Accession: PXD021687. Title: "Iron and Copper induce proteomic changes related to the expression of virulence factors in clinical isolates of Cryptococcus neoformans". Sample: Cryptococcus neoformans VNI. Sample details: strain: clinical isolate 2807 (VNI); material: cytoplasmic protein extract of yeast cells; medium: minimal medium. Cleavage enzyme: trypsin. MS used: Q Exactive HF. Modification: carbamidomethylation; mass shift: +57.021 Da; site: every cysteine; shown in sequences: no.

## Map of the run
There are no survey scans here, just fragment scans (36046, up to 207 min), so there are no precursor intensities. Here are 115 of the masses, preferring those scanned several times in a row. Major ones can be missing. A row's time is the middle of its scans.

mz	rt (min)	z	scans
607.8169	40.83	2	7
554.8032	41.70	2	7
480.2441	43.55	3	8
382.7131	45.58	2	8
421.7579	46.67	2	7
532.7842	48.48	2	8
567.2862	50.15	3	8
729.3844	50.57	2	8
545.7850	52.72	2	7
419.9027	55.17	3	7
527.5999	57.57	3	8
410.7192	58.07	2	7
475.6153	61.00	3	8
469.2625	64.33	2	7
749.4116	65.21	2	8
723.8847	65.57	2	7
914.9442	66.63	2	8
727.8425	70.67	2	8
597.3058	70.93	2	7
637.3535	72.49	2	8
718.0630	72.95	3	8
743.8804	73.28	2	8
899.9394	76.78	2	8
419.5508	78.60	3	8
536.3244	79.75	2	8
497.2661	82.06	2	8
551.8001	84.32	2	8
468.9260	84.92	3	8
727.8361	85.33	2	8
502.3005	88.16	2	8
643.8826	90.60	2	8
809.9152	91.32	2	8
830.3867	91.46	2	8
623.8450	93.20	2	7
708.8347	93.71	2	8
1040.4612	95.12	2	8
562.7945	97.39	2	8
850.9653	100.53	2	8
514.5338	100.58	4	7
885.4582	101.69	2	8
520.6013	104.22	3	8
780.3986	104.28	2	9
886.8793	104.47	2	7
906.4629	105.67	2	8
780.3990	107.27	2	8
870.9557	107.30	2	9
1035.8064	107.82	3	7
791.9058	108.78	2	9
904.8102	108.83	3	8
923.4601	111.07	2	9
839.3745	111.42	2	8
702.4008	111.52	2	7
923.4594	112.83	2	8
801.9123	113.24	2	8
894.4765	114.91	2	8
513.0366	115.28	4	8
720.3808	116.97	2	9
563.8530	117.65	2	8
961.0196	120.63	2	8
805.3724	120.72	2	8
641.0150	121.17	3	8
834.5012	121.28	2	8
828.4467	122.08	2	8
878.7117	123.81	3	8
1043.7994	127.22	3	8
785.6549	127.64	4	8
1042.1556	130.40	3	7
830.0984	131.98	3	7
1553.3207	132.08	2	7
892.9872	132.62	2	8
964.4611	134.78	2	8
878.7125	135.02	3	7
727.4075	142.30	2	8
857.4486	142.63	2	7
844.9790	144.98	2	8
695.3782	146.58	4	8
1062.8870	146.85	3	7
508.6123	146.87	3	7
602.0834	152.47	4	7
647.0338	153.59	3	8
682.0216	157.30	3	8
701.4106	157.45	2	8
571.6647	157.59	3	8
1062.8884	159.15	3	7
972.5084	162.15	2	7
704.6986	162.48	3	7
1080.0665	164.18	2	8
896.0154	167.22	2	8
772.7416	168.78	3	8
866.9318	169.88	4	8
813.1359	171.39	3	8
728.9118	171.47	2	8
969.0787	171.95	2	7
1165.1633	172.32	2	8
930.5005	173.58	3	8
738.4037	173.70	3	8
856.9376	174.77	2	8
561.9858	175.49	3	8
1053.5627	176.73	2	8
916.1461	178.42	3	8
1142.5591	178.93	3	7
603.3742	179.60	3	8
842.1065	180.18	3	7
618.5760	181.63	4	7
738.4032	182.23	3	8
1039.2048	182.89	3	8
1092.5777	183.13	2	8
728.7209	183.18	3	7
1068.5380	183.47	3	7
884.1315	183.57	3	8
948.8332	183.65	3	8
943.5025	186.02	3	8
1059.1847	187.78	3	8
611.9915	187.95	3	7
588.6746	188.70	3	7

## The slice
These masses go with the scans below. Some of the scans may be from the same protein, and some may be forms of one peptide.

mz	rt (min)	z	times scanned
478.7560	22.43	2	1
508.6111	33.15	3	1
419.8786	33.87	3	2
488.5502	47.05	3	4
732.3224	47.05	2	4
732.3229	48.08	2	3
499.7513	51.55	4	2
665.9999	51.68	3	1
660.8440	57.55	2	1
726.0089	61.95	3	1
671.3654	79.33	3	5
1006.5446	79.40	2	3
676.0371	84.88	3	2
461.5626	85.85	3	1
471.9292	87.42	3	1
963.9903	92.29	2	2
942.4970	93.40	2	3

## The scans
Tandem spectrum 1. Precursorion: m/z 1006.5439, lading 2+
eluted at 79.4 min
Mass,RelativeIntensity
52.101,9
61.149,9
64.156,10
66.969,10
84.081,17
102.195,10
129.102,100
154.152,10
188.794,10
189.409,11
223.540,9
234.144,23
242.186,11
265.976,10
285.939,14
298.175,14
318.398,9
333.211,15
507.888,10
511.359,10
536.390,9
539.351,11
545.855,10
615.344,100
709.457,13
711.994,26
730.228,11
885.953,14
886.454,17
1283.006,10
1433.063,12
Peaks accounted for: 234.144: y2, 333.211: y3, 615.344: y6, 885.953: y17²⁺, 242.186: b2, 539.351: b5, 709.457: b7, 129.102: y1-H2O, 511.359: a5, 298.175: int(IPS), 84.081: K-NH3 immonium, 886.454: y17²⁺+i
Ranked matches:
1) KIPSIGLGTWQSEPGQVSK (probable, 90%)

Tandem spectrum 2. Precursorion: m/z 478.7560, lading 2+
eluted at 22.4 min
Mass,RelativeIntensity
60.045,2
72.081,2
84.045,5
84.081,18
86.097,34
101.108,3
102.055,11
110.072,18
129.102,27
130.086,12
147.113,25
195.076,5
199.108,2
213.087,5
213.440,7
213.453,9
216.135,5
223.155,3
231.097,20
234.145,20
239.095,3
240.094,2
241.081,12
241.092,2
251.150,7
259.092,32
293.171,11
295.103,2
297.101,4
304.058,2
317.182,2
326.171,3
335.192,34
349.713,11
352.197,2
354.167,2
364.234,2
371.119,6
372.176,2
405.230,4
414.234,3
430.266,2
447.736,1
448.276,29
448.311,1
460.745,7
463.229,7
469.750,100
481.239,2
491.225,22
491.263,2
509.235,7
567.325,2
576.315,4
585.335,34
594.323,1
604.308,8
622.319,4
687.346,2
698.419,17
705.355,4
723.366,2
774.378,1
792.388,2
Peaks accounted for: 147.113: y1, 234.145: y2, 335.192: y3, 448.276: y4, 585.335: y5, 293.171: y5²⁺, 698.419: y6, 349.713: y6²⁺, 414.234: y7²⁺, 259.092: b2, 372.176: b3, 509.235: b4, 622.319: b5, 723.366: b6, 129.102: y1-H2O, 130.086: y1-NH3, 216.135: y2-H2O, 317.182: y3-H2O, 430.266: y4-H2O, 567.325: y5-H2O, 405.230: y7-H2O²⁺, 241.081: b2-H2O, 354.167: b3-H2O, 491.225: b4-H2O, 604.308: b5-H2O, 705.355: b6-H2O, 792.388: b7-H2O, 102.055: a1, 231.097: a2, 481.239: a4, 594.323: a5, 469.750: parent-H2O²⁺, 223.155: int(IH-CO), 251.150: int(IH), 352.197: int(HIT), 364.234: int(IHI), 60.045: S immonium, 84.045: E-H2O immonium, 84.081: K-NH3 immonium, 86.097: L/I immonium, 101.108: K immonium, 110.072: H immonium
Ranked matches:
1) EEIHITSK (confident, 99%)

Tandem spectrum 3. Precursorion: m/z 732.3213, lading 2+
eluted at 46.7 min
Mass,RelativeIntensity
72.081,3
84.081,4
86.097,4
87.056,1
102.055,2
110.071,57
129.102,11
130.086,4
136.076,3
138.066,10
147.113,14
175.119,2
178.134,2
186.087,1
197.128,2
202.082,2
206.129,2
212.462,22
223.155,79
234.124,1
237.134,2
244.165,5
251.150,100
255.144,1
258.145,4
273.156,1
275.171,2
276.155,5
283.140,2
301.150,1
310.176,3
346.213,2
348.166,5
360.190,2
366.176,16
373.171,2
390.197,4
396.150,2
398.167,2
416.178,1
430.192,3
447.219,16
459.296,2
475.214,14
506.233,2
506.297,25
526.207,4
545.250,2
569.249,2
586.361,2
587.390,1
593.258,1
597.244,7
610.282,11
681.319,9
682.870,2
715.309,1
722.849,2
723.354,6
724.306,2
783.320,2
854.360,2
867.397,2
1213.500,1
Peaks accounted for: 147.113: y1, 276.155: y2, 390.197: y3, 447.219: y4, 610.282: y5, 681.319: y6, 867.397: y7, 1213.500: y10, 251.150: b2, 366.176: b3, 526.207: b4, 597.244: b5, 783.320: b6, 854.360: b7, 129.102: y1-H2O, 130.086: y1-NH3, 258.145: y2-H2O, 373.171: y3-NH3, 430.192: y4-NH3, 593.258: y5-NH3, 348.166: b3-H2O, 223.155: a2, 569.249: a5, 84.081: K-NH3 immonium, 86.097: L/I immonium, 87.056: N immonium, 102.055: E immonium, 110.071: H immonium, 136.076: Y immonium
Ranked matches:
1) HIDCAWAYGNEK (confident, 99%)

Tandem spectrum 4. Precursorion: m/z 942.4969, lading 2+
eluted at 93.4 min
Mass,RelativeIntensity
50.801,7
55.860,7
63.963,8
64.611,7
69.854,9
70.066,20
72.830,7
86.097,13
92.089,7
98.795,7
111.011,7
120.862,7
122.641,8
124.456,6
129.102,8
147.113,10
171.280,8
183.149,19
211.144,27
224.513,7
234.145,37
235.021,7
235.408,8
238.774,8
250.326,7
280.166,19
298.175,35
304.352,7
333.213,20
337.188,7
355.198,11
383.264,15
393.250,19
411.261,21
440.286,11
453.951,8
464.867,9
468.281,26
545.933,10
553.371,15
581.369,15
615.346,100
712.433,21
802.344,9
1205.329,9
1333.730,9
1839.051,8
Against scan 1, this peptide measures about 128.09 Da lighter. Recurring here: that scan's y2, y3 and y6. Moved by the same mass: that scan's b5 to 411.261 (b4 here), b7 to 581.369 (b6 here).
Peaks accounted for: 147.113: y1, 234.145: y2, 333.213: y3, 615.346: y6, 211.144: b2, 298.175: b3, 411.261: b4, 468.281: b5, 581.369: b6, 129.102: y1-H2O, 280.166: b3-H2O, 393.250: b4-H2O, 183.149: a2, 383.264: a4, 440.286: a5, 553.371: a6, 355.198: int(PSIG), 70.066: P immonium, 86.097: L/I immonium
Ranked matches:
1) IPSIGLGTWQSEPGQVSK (confident, 99%)

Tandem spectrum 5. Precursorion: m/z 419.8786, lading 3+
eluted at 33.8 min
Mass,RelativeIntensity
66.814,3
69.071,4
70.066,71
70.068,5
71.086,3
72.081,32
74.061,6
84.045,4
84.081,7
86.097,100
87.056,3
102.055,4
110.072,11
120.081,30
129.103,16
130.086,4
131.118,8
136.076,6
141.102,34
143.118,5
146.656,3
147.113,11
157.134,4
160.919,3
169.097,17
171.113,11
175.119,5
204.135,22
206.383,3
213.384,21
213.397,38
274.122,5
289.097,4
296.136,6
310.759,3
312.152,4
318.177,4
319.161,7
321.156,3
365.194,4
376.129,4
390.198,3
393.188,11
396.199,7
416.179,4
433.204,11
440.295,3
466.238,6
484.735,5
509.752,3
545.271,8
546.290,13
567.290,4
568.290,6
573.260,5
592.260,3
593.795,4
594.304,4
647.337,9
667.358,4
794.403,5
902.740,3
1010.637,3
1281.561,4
Peaks accounted for: 147.113: y1, 74.061: y1²⁺, 204.135: y2, 319.161: y3, 433.204: y4, 546.290: y5, 647.337: y6, 794.403: y7, 466.238: y8²⁺, 509.752: y9²⁺, 545.271: y10²⁺, 593.795: y11²⁺, 396.199: y11³⁺, 169.097: b2, 129.103: y1-H2O, 130.086: y1-NH3, 416.179: y4-NH3, 141.102: a2, 296.136: int(ASH), 393.188: int(PASH), 70.066: P immonium, 84.081: K-NH3 immonium, 86.097: L/I immonium, 87.056: N immonium, 110.072: H immonium, 120.081: F immonium
Ranked matches:
1) APASHFTLNN[Deamidated]GK (probable, 90%)
2) APASHFTLN[Deamidated]NGK (unlikely, 5%)
Localization is not certain.

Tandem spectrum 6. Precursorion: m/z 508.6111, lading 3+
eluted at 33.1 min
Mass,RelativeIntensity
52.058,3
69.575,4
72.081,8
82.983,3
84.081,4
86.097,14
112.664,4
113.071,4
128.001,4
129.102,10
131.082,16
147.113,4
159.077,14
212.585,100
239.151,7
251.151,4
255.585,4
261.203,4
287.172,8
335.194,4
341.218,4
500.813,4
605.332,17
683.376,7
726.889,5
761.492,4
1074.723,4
Peaks accounted for: 147.113: y1, 335.194: y3, 605.332: y10²⁺, 683.376: y12²⁺, 726.889: y13²⁺, 159.077: b2, 129.102: y1-H2O, 131.082: a2, 72.081: V immonium, 84.081: K-NH3 immonium, 86.097: L/I immonium
Ranked matches:
1) ASGVPREEIHITSK (probable, 90%)

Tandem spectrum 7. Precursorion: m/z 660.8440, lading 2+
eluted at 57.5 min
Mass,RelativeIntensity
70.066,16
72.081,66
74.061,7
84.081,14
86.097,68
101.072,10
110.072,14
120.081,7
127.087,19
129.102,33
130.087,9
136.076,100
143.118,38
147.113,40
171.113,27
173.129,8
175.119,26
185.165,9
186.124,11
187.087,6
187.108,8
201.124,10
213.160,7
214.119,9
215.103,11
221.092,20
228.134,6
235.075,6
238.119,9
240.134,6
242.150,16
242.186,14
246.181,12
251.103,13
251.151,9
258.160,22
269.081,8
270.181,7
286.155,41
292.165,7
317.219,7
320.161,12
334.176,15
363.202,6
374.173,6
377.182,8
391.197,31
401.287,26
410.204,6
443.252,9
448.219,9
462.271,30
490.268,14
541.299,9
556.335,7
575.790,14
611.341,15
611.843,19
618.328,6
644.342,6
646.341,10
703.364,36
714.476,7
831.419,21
Peaks accounted for: none
Ranked matches: no reliable match

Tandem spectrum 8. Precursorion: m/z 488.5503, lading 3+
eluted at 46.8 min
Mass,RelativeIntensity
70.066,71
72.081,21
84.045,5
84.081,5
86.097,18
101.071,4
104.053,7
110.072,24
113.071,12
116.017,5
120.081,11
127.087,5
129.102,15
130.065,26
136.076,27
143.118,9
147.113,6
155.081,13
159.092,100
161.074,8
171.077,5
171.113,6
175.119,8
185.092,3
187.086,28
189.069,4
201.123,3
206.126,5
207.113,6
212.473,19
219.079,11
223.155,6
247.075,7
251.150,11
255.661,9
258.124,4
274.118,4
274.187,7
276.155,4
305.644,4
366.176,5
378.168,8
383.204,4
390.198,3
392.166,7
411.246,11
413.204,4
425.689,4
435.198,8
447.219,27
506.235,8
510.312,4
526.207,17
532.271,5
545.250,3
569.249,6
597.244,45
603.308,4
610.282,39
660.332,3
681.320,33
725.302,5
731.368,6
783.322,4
The same neutral mass as scan 3, in a different charge state and at about the same time. Shared peaks include scan 3's b5, b6, y1, y2, y3, y4, y5 and y6.
Peaks accounted for: 147.113: y1, 276.155: y2, 390.198: y3, 447.219: y4, 610.282: y5, 305.644: y5²⁺, 681.320: y6, 251.150: b2, 366.176: b3, 526.207: b4, 597.244: b5, 783.322: b6, 392.166: b6²⁺, 129.102: y1-H2O, 187.086: y3-NH3²⁺, 425.689: y7-NH3²⁺, 223.155: a2, 569.249: a5, 258.124: int(AW), 84.045: E-H2O immonium, 84.081: K-NH3 immonium, 86.097: L/I immonium, 110.072: H immonium, 136.076: Y immonium, 159.092: W immonium
Ranked matches:
1) HIDCAWAYGNEK (confident, 99%)

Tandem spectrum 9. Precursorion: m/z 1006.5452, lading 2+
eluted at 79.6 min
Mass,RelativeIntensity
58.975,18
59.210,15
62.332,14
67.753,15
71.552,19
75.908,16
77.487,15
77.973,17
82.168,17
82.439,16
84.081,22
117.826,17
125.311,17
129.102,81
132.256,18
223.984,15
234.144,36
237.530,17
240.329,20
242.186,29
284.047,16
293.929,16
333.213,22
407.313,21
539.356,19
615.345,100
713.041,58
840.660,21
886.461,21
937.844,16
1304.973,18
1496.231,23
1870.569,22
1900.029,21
Same precursor as scan 1 and at about the same time. The peaks in common include that scan's b2, b5, y2, y3 and y6.
Peaks accounted for: 234.144: y2, 333.213: y3, 615.345: y6, 242.186: b2, 539.356: b5, 129.102: y1-H2O, 84.081: K-NH3 immonium
Ranked matches:
1) KIPSIGLGTWQSEPGQVSK (probable, 90%)

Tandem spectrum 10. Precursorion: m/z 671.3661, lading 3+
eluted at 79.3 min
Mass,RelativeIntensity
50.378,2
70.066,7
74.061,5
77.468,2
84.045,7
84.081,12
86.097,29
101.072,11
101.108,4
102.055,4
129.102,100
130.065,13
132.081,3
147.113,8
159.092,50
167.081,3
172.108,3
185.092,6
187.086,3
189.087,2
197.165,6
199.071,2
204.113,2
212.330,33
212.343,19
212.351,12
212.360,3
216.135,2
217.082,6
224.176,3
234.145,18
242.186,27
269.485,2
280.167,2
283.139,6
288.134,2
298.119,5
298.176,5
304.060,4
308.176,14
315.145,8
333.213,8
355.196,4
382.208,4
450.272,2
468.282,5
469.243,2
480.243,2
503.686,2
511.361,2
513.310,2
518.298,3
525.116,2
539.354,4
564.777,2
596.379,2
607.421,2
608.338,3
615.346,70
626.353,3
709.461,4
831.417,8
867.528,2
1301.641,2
Same neutral mass as scan 9, in a different charge state and at about the same time. The peaks in common include that scan's b2, b5, y2, y3 and y6.
Peaks accounted for: 147.113: y1, 74.061: y1²⁺, 234.145: y2, 333.213: y3, 518.298: y5, 615.346: y6, 308.176: y6²⁺, 831.417: y8, 480.243: y9²⁺, 242.186: b2, 539.354: b5, 596.379: b6, 709.461: b7, 867.528: b9, 129.102: y1-H2O, 216.135: y2-H2O, 224.176: b2-H2O, 101.108: a1, 511.361: a5, 167.081: int(PS-H2O), 185.092: int(PS), 189.087: int(SE-CO), 199.071: int(SE-H2O), 217.082: int(SE), 280.167: int(IPS-H2O), 283.139: int(PGQ), 288.134: int(TW), 298.176: int(IPS), 315.145: int(WQ), 355.196: int(PSIG), 382.208: int(PGQV), 468.282: int(PSIGL), 469.243: int(PGQVS), 70.066: P immonium, 84.045: E-H2O immonium, 84.081: K-NH3 immonium, 86.097: L/I immonium, 101.072: Q immonium, 102.055: E immonium, 159.092: W immonium
Ranked matches:
1) KIPSIGLGTWQSEPGQVSK (confident, 99%)

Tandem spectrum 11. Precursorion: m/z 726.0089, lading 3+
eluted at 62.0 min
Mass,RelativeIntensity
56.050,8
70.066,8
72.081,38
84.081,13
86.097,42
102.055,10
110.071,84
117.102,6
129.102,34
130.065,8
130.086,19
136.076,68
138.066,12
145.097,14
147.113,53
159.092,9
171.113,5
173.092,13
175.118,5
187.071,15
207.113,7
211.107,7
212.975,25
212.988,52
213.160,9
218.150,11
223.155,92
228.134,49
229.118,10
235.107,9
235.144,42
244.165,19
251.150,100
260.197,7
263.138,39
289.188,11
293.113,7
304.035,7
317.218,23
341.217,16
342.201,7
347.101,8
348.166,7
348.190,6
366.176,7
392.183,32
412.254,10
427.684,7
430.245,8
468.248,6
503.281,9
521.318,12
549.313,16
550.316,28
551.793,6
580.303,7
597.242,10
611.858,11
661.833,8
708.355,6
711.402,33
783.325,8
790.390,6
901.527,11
Against scan 8, this peptide measures about 712.38 Da heavier. Shared peaks include that scan's b2, b3, b5, b6 and y1. Moved by the same mass, divided by the ion's charge: that scan's y5²⁺ to 661.833 (y12²⁺ here).
Peaks accounted for: 147.113: y1, 260.197: y2, 317.218: y3, 503.281: y5, 430.245: y8²⁺, 551.793: y10²⁺, 580.303: y11²⁺, 661.833: y12²⁺, 790.390: y14²⁺, 251.150: b2, 366.176: b3, 597.242: b5, 783.325: b6, 427.684: b7²⁺, 129.102: y1-H2O, 130.086: y1-NH3, 348.166: b3-H2O, 223.155: a2, 171.113: int(GL), 187.071: int(GE), 207.113: int(AY-CO), 229.118: int(ID), 235.107: int(AY), 347.101: int(DCA), 72.081: V immonium, 84.081: K-NH3 immonium, 86.097: L/I immonium, 102.055: E immonium, 110.071: H immonium, 136.076: Y immonium, 159.092: W immonium
Ranked matches:
1) HIDCAWAYGNEKEVGEGLK (confident, 99%)
Looks chimeric with: VQIAHPSALLEAAK [z=2] - 218.150: y2, 228.134: b2, 289.188: y3, 341.217: b3, 412.254: b4, 549.313: b5

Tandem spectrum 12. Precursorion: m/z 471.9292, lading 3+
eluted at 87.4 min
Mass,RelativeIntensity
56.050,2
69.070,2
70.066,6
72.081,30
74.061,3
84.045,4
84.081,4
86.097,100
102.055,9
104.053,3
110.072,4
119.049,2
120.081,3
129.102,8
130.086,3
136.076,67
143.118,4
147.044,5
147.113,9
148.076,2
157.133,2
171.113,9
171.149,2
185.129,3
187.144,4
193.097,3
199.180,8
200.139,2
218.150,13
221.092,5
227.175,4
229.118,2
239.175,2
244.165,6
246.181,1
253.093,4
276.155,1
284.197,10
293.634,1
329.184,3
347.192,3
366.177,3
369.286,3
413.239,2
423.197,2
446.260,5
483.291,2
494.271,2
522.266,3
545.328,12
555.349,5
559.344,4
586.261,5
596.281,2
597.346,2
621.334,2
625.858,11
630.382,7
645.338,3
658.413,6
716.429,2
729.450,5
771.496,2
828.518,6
Peaks accounted for: none
Ranked matches: none found

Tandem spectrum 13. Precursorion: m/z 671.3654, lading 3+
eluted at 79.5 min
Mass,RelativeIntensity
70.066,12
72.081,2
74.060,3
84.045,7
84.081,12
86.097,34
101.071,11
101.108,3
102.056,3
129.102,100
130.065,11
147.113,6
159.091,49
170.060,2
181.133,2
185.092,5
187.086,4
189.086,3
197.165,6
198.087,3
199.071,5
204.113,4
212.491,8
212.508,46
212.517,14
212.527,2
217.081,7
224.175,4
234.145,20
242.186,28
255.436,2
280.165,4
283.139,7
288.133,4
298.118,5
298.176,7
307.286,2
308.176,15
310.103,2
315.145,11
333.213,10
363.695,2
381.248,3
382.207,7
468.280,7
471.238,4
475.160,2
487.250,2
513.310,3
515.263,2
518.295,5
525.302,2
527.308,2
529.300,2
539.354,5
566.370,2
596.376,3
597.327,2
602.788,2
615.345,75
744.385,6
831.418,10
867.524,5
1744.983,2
Same neutral mass as scan 1, in a different charge state and at about the same time. Shared peaks include that scan's b2, b5, y2, y3 and y6.
Peaks accounted for: 147.113: y1, 74.060: y1²⁺, 234.145: y2, 333.213: y3, 518.295: y5, 615.345: y6, 308.176: y6²⁺, 744.385: y7, 831.418: y8, 242.186: b2, 539.354: b5, 596.376: b6, 867.524: b9, 527.308: b10²⁺, 129.102: y1-H2O, 363.695: y7-H2O²⁺, 471.238: y9-H2O²⁺, 224.175: b2-H2O, 101.108: a1, 185.092: int(PS), 189.086: int(SE-CO), 199.071: int(SE-H2O), 217.081: int(SE), 280.165: int(IPS-H2O), 283.139: int(PGQ), 288.133: int(TW), 298.176: int(IPS), 315.145: int(WQ), 382.207: int(PGQV), 468.280: int(PSIGL), 525.302: int(PSIGLG), 70.066: P immonium, 72.081: V immonium, 84.045: E-H2O immonium, 84.081: K-NH3 immonium, 86.097: L/I immonium, 101.071: Q immonium, 102.056: E immonium, 159.091: W immonium
Ranked matches:
1) KIPSIGLGTWQSEPGQVSK (confident, 99%)

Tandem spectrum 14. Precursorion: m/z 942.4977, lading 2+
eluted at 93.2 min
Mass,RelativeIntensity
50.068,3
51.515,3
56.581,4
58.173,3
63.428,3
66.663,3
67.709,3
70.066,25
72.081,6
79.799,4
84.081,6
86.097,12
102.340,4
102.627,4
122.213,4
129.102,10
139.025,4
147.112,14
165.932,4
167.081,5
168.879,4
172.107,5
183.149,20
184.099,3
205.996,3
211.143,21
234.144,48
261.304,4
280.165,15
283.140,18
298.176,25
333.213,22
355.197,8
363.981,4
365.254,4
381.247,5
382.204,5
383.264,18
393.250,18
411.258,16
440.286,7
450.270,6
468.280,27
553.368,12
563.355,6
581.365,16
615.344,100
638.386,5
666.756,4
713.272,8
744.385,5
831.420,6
The same precursor as scan 4 and at about the same time. The peaks in common include scan 4's b3, b4, b5, b6, y1, y2, y3 and y6.
Peaks accounted for: 147.112: y1, 234.144: y2, 333.213: y3, 615.344: y6, 744.385: y7, 831.420: y8, 211.143: b2, 298.176: b3, 411.258: b4, 468.280: b5, 581.365: b6, 638.386: b7, 129.102: y1-H2O, 280.165: b3-H2O, 393.250: b4-H2O, 450.270: b5-H2O, 563.355: b6-H2O, 183.149: a2, 383.264: a4, 440.286: a5, 553.368: a6, 283.140: int(PGQ), 355.197: int(PSIG), 382.204: int(PGQV), 70.066: P immonium, 72.081: V immonium, 84.081: K-NH3 immonium, 86.097: L/I immonium
Ranked matches:
1) IPSIGLGTWQSEPGQVSK (confident, 99%)

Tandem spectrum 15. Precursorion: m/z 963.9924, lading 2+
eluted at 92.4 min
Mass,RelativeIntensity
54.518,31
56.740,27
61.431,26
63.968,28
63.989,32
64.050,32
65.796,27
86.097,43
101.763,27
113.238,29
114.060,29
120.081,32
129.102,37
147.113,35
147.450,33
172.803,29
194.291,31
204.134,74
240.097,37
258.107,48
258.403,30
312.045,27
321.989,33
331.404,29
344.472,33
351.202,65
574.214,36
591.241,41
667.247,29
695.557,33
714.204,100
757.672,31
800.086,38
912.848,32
Peaks accounted for: none
Ranked matches: no confident match

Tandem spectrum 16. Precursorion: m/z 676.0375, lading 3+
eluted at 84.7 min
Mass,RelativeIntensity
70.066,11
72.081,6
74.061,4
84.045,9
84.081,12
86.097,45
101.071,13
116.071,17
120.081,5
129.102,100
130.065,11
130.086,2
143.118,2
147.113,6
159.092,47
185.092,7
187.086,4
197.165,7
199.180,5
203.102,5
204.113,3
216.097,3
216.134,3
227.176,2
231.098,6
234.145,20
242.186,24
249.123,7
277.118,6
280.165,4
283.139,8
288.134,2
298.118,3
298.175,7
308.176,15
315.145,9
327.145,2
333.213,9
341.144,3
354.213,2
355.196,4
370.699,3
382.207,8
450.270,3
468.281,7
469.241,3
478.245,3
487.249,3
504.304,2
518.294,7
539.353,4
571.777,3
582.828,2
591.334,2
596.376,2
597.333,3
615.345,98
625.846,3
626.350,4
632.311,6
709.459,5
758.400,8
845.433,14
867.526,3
Against scan 10, the neutral mass is about 14.01 Da heavier. Shared peaks include scan 10's b9, y1, y1²⁺, y2, y3, y5, y6 and y6²⁺. Moved by the same mass, divided by the ion's charge: scan 10's y8 to 845.433, y9²⁺ to 487.249.
Peaks accounted for: 147.113: y1, 74.061: y1²⁺, 234.145: y2, 333.213: y3, 518.294: y5, 615.345: y6, 308.176: y6²⁺, 758.400: y7, 845.433: y8, 487.249: y9²⁺, 242.186: b2, 539.353: b5, 596.376: b6, 709.459: b7, 867.526: b9, 591.334: b11²⁺, 129.102: y1-H2O, 130.086: y1-NH3, 216.134: y2-H2O, 597.333: y6-H2O, 370.699: y7-H2O²⁺, 478.245: y9-H2O²⁺, 571.777: y10-NH3²⁺, 582.828: b11-NH3²⁺, 625.846: b12-H2O²⁺, 185.092: int(PS), 203.102: int(SE[Methyl]-CO), 216.097: int(QS), 231.098: int(SE[Methyl]), 280.165: int(IPS-H2O), 283.139: int(PGQ), 288.134: int(TW), 298.175: int(IPS), 315.145: int(WQ), 355.196: int(PSIG), 382.207: int(PGQV), 468.281: int(PSIGL), 469.241: int(PGQVS), 70.066: P immonium, 72.081: V immonium, 84.045: Q-NH3 immonium, 84.081: K-NH3 immonium, 86.097: L/I immonium, 101.071: Q immonium, 159.092: W immonium, 626.350: b12-H2O²⁺+i
Ranked matches:
1) KIPSIGLGTWQSE[Methyl]PGQVSK (probable, 90%)

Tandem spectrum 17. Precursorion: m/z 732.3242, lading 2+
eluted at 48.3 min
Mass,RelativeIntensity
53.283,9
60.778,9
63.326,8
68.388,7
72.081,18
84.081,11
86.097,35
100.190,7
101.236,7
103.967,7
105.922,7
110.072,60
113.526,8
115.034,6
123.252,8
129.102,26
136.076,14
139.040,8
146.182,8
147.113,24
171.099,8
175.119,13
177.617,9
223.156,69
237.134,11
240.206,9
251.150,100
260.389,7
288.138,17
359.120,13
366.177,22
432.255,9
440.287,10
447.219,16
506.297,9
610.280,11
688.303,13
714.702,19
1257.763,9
The same neutral mass as scan 8, at another charge, but 2 min later. Recurring here: that scan's b2, b3, y1, y4 and y5.
Peaks accounted for: 147.113: y1, 447.219: y4, 610.280: y5, 251.150: b2, 366.177: b3, 129.102: y1-H2O, 223.156: a2, 84.081: K-NH3 immonium, 86.097: L/I immonium, 110.072: H immonium, 136.076: Y immonium
Ranked matches:
1) HIDCAWAYGNEK (probable, 90%)

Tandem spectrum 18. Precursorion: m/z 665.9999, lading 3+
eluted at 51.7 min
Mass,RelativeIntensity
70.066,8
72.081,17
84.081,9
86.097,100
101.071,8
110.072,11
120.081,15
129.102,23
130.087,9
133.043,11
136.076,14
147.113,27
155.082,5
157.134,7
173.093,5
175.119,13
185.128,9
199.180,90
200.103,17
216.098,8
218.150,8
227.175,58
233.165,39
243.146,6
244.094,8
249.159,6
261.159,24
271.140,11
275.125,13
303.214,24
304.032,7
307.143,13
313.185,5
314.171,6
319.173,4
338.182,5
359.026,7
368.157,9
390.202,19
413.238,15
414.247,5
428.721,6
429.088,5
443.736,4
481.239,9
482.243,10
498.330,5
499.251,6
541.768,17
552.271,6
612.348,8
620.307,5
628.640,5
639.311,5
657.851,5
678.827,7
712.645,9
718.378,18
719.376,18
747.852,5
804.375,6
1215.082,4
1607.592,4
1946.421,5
Peaks accounted for: 147.113: y1, 307.143: y2, 620.307: y5, 719.376: y6, 428.721: y7²⁺, 541.768: y9²⁺, 678.827: y11²⁺, 261.159: b2, 390.202: b3, 639.311: b10²⁺, 129.102: y1-H2O, 130.087: y1-NH3, 243.146: b2-H2O, 233.165: a2, 314.171: int(ELA), 413.238: int(VELA), 70.066: P immonium, 72.081: V immonium, 84.081: K-NH3 immonium, 86.097: L/I immonium, 110.072: H immonium, 120.081: F immonium, 133.043: C(cam) immonium
Ranked matches:
1) LFELHHHPEHVELACK (confident, 99%)

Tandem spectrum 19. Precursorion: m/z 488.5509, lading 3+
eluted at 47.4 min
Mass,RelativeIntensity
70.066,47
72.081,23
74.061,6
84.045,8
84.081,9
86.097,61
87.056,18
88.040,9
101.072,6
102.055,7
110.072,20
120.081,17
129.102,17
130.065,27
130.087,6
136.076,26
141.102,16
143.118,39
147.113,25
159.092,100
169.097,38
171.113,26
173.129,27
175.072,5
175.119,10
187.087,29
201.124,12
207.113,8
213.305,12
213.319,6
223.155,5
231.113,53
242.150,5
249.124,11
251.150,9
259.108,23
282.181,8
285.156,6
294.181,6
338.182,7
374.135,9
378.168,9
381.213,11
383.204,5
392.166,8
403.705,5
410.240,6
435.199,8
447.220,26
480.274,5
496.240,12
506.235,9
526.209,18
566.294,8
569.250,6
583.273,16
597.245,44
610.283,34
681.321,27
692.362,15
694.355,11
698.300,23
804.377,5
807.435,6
The same precursor as scan 8. Recurring here: scan 8's b2, b4, b5, b6²⁺, y1, y4, y5 and y6.
Peaks accounted for: 147.113: y1, 74.061: y1²⁺, 447.220: y4, 610.283: y5, 681.321: y6, 251.150: b2, 526.209: b4, 597.245: b5, 392.166: b6²⁺, 129.102: y1-H2O, 130.087: y1-NH3, 187.087: y3-NH3²⁺, 223.155: a2, 338.182: a3, 569.250: a5, 84.045: E-H2O immonium, 84.081: K-NH3 immonium, 86.097: L/I immonium, 87.056: N immonium, 88.040: D immonium, 102.055: E immonium, 110.072: H immonium, 136.076: Y immonium, 159.092: W immonium
Ranked matches:
1) HIDCAWAYGNEK (confident, 99%)

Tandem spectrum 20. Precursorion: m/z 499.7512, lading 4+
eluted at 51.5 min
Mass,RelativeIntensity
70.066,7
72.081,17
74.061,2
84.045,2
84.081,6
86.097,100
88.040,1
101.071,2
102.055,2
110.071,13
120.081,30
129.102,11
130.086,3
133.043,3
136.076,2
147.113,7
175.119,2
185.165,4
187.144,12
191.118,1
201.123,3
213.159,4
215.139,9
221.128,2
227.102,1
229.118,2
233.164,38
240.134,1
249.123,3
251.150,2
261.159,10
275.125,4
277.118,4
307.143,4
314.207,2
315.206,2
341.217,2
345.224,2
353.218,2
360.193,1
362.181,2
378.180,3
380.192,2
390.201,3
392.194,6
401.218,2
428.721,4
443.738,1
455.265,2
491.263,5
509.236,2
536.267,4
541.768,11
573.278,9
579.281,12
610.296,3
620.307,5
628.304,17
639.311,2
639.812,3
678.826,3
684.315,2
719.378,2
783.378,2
Same neutral mass as scan 18, in a different charge state and at about the same time. Shared peaks include scan 18's b10²⁺, y1, y2, y5, y6, y7²⁺, y9²⁺ and y11²⁺.
Peaks accounted for: 147.113: y1, 74.061: y1²⁺, 307.143: y2, 378.180: y3, 491.263: y4, 620.307: y5, 719.378: y6, 360.193: y6²⁺, 428.721: y7²⁺, 541.768: y9²⁺, 610.296: y10²⁺, 678.826: y11²⁺, 536.267: y13³⁺, 579.281: y14³⁺, 628.304: y15³⁺, 261.159: b2, 390.201: b3, 639.311: b10²⁺, 129.102: y1-H2O, 130.086: y1-NH3, 233.164: a2, 201.123: int(VE-CO), 227.102: int(PE), 229.118: int(VE), 249.123: int(FE-CO), 251.150: int(LH), 275.125: int(HH), 277.118: int(FE), 362.181: int(ELH-H2O), 380.192: int(ELH), 509.236: int(HHHP), 70.066: P immonium, 72.081: V immonium, 84.045: E-H2O immonium, 84.081: K-NH3 immonium, 86.097: L/I immonium, 102.055: E immonium, 110.071: H immonium, 120.081: F immonium, 133.043: C(cam) immonium, 639.812: b10²⁺+i
Ranked matches:
1) LFELHHHPEHVELACK (confident, 99%)

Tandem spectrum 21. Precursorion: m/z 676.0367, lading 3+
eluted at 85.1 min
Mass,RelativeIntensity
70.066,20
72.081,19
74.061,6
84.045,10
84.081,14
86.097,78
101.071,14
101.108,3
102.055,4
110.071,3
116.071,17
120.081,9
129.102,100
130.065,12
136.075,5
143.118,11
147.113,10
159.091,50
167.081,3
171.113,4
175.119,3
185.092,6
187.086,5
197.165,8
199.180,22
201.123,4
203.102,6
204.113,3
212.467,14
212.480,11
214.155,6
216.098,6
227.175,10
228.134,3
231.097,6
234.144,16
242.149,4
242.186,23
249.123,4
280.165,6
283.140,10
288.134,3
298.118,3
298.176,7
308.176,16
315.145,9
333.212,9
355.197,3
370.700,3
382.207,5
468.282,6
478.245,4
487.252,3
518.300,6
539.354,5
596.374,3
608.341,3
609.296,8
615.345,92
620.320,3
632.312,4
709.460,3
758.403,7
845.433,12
The same precursor as scan 16 and at about the same time. Shared peaks include scan 16's y1²⁺, y2, y3, y6, y6²⁺, y7, y8 and y9²⁺.
Peaks accounted for: 147.113: y1, 74.061: y1²⁺, 234.144: y2, 333.212: y3, 615.345: y6, 308.176: y6²⁺, 758.403: y7, 845.433: y8, 487.252: y9²⁺, 242.186: b2, 539.354: b5, 596.374: b6, 709.460: b7, 129.102: y1-H2O, 370.700: y7-H2O²⁺, 478.245: y9-H2O²⁺, 101.108: a1, 143.118: int(IG-CO), 167.081: int(PS-H2O), 171.113: int(IG), 185.092: int(PS), 201.123: int(SI), 203.102: int(SE[Methyl]-CO), 216.098: int(QS), 228.134: int(QV), 231.097: int(SE[Methyl]), 280.165: int(IPS-H2O), 283.140: int(PGQ), 288.134: int(TW), 298.176: int(IPS), 315.145: int(WQ), 355.197: int(PSIG), 382.207: int(PGQV), 468.282: int(PSIGL), 70.066: P immonium, 72.081: V immonium, 84.045: Q-NH3 immonium, 84.081: K-NH3 immonium, 86.097: L/I immonium, 101.071: Q immonium, 159.091: W immonium
Ranked matches:
1) KIPSIGLGTWQSE[Methyl]PGQVSK (probable, 90%)

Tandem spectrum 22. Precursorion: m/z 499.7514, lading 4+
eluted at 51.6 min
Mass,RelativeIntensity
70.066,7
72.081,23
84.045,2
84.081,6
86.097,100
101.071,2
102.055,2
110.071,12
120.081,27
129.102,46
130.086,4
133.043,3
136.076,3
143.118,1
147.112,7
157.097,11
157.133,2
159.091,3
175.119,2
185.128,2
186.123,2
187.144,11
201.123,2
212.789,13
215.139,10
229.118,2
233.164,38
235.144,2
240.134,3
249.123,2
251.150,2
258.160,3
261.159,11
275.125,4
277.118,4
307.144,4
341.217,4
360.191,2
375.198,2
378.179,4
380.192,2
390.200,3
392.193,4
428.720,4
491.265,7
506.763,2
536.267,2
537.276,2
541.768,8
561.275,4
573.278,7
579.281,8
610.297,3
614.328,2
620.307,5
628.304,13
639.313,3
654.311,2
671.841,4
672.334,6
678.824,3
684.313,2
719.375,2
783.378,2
Same precursor as scan 20 and at about the same time. Shared peaks include that scan's y6²⁺, y7²⁺, y9²⁺, y10²⁺, y11²⁺, y13³⁺, y14³⁺ and y15³⁺.
Peaks accounted for: 147.112: y1, 307.144: y2, 378.179: y3, 491.265: y4, 620.307: y5, 719.375: y6, 360.191: y6²⁺, 428.720: y7²⁺, 541.768: y9²⁺, 610.297: y10²⁺, 678.824: y11²⁺, 536.267: y13³⁺, 579.281: y14³⁺, 628.304: y15³⁺, 261.159: b2, 390.200: b3, 639.313: b10²⁺, 129.102: y1-H2O, 130.086: y1-NH3, 233.164: a2, 157.133: int(LA-CO), 185.128: int(LA), 201.123: int(VE-CO), 229.118: int(VE), 249.123: int(FE-CO), 251.150: int(LH), 275.125: int(HH), 277.118: int(FE), 380.192: int(ELH), 70.066: P immonium, 72.081: V immonium, 84.045: E-H2O immonium, 84.081: K-NH3 immonium, 86.097: L/I immonium, 102.055: E immonium, 110.071: H immonium, 120.081: F immonium, 133.043: C(cam) immonium
Ranked matches:
1) LFELHHHPEHVELACK (confident, 99%)

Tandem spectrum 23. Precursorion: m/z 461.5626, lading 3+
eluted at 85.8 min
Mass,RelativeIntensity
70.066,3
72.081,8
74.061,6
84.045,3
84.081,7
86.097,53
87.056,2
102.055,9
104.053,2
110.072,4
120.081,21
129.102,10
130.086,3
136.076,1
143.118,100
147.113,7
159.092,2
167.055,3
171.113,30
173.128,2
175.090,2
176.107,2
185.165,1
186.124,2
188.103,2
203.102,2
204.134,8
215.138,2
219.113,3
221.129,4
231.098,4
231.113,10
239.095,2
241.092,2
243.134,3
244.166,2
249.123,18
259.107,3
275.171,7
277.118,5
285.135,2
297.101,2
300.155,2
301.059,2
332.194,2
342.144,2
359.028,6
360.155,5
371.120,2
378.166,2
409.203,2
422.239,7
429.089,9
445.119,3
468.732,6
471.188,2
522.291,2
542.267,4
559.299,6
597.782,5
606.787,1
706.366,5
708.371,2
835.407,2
Peaks accounted for: 147.113: y1, 74.061: y1²⁺, 204.134: y2, 275.171: y3, 422.239: y4, 559.299: y5, 706.366: y6, 835.407: y7, 468.732: y8²⁺, 542.267: y9²⁺, 606.787: y10²⁺, 171.113: b2, 300.155: b3, 129.102: y1-H2O, 130.086: y1-NH3, 186.124: y2-H2O, 409.203: y7-H2O²⁺, 597.782: y10-H2O²⁺, 143.118: a2, 203.102: int(TE-CO), 215.138: int(LE-CO), 219.113: int(FA), 221.129: int(FT-CO), 231.098: int(TE), 231.113: int(FT-H2O), 243.134: int(LE), 249.123: int(FT), 259.107: int(EF-H2O), 277.118: int(EF), 285.135: int(FH), 360.155: int(EFT-H2O), 378.166: int(EFT), 84.045: E-H2O immonium, 84.081: K-NH3 immonium, 86.097: L/I immonium, 102.055: E immonium, 110.072: H immonium, 120.081: F immonium
Ranked matches:
1) GLEFTEFHFAGK (confident, 99%)

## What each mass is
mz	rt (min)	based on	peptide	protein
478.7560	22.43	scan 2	EEIHITSK	Alcohol dehydrogenase (NADP ) (J9VUF9)
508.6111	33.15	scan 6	ASGVPREEIHITSK	Alcohol dehydrogenase (NADP ) (J9VUF9)
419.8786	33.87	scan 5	APASHFTLNN[Deamidated]GK (site uncertain)	Alcohol dehydrogenase (NADP ) (J9VUF9)
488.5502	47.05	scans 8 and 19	HIDCAWAYGNEK	Alcohol dehydrogenase (NADP ) (J9VUF9)
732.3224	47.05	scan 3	HIDCAWAYGNEK	Alcohol dehydrogenase (NADP ) (J9VUF9)
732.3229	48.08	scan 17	HIDCAWAYGNEK	Alcohol dehydrogenase (NADP ) (J9VUF9)
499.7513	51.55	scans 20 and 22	LFELHHHPEHVELACK	Alcohol dehydrogenase (NADP ) (J9VUF9)
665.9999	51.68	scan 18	LFELHHHPEHVELACK	Alcohol dehydrogenase (NADP ) (J9VUF9)
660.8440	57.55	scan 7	unknown	-
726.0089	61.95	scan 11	HIDCAWAYGNEKEVGEGLK	Alcohol dehydrogenase (NADP ) (J9VUF9)
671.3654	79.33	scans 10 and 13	KIPSIGLGTWQSEPGQVSK	Alcohol dehydrogenase (NADP ) (J9VUF9)
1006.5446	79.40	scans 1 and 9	KIPSIGLGTWQSEPGQVSK	Alcohol dehydrogenase (NADP ) (J9VUF9)
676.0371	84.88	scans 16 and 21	KIPSIGLGTWQSE[Methyl]PGQVSK	Alcohol dehydrogenase (NADP ) (J9VUF9)
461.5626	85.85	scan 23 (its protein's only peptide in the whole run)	GLEFTEFHFAGK	DUF866-domain-containing protein (J9VP55) (rests on one peptide)
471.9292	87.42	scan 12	unknown	-
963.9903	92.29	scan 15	unknown	-
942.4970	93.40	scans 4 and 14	IPSIGLGTWQSEPGQVSK	Alcohol dehydrogenase (NADP ) (J9VUF9)

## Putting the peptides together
- Scans 1, 2, 3, 4, 5, 6, 8, 9, 10, 11, 13, 14, 16, 17, 18, 19, 20, 21 and 22: 8 peptides of Alcohol dehydrogenase (NADP ) (CNAG_01896, J9VUF9). These scans cover residues 2-32 and 44-92 of its 333 residues.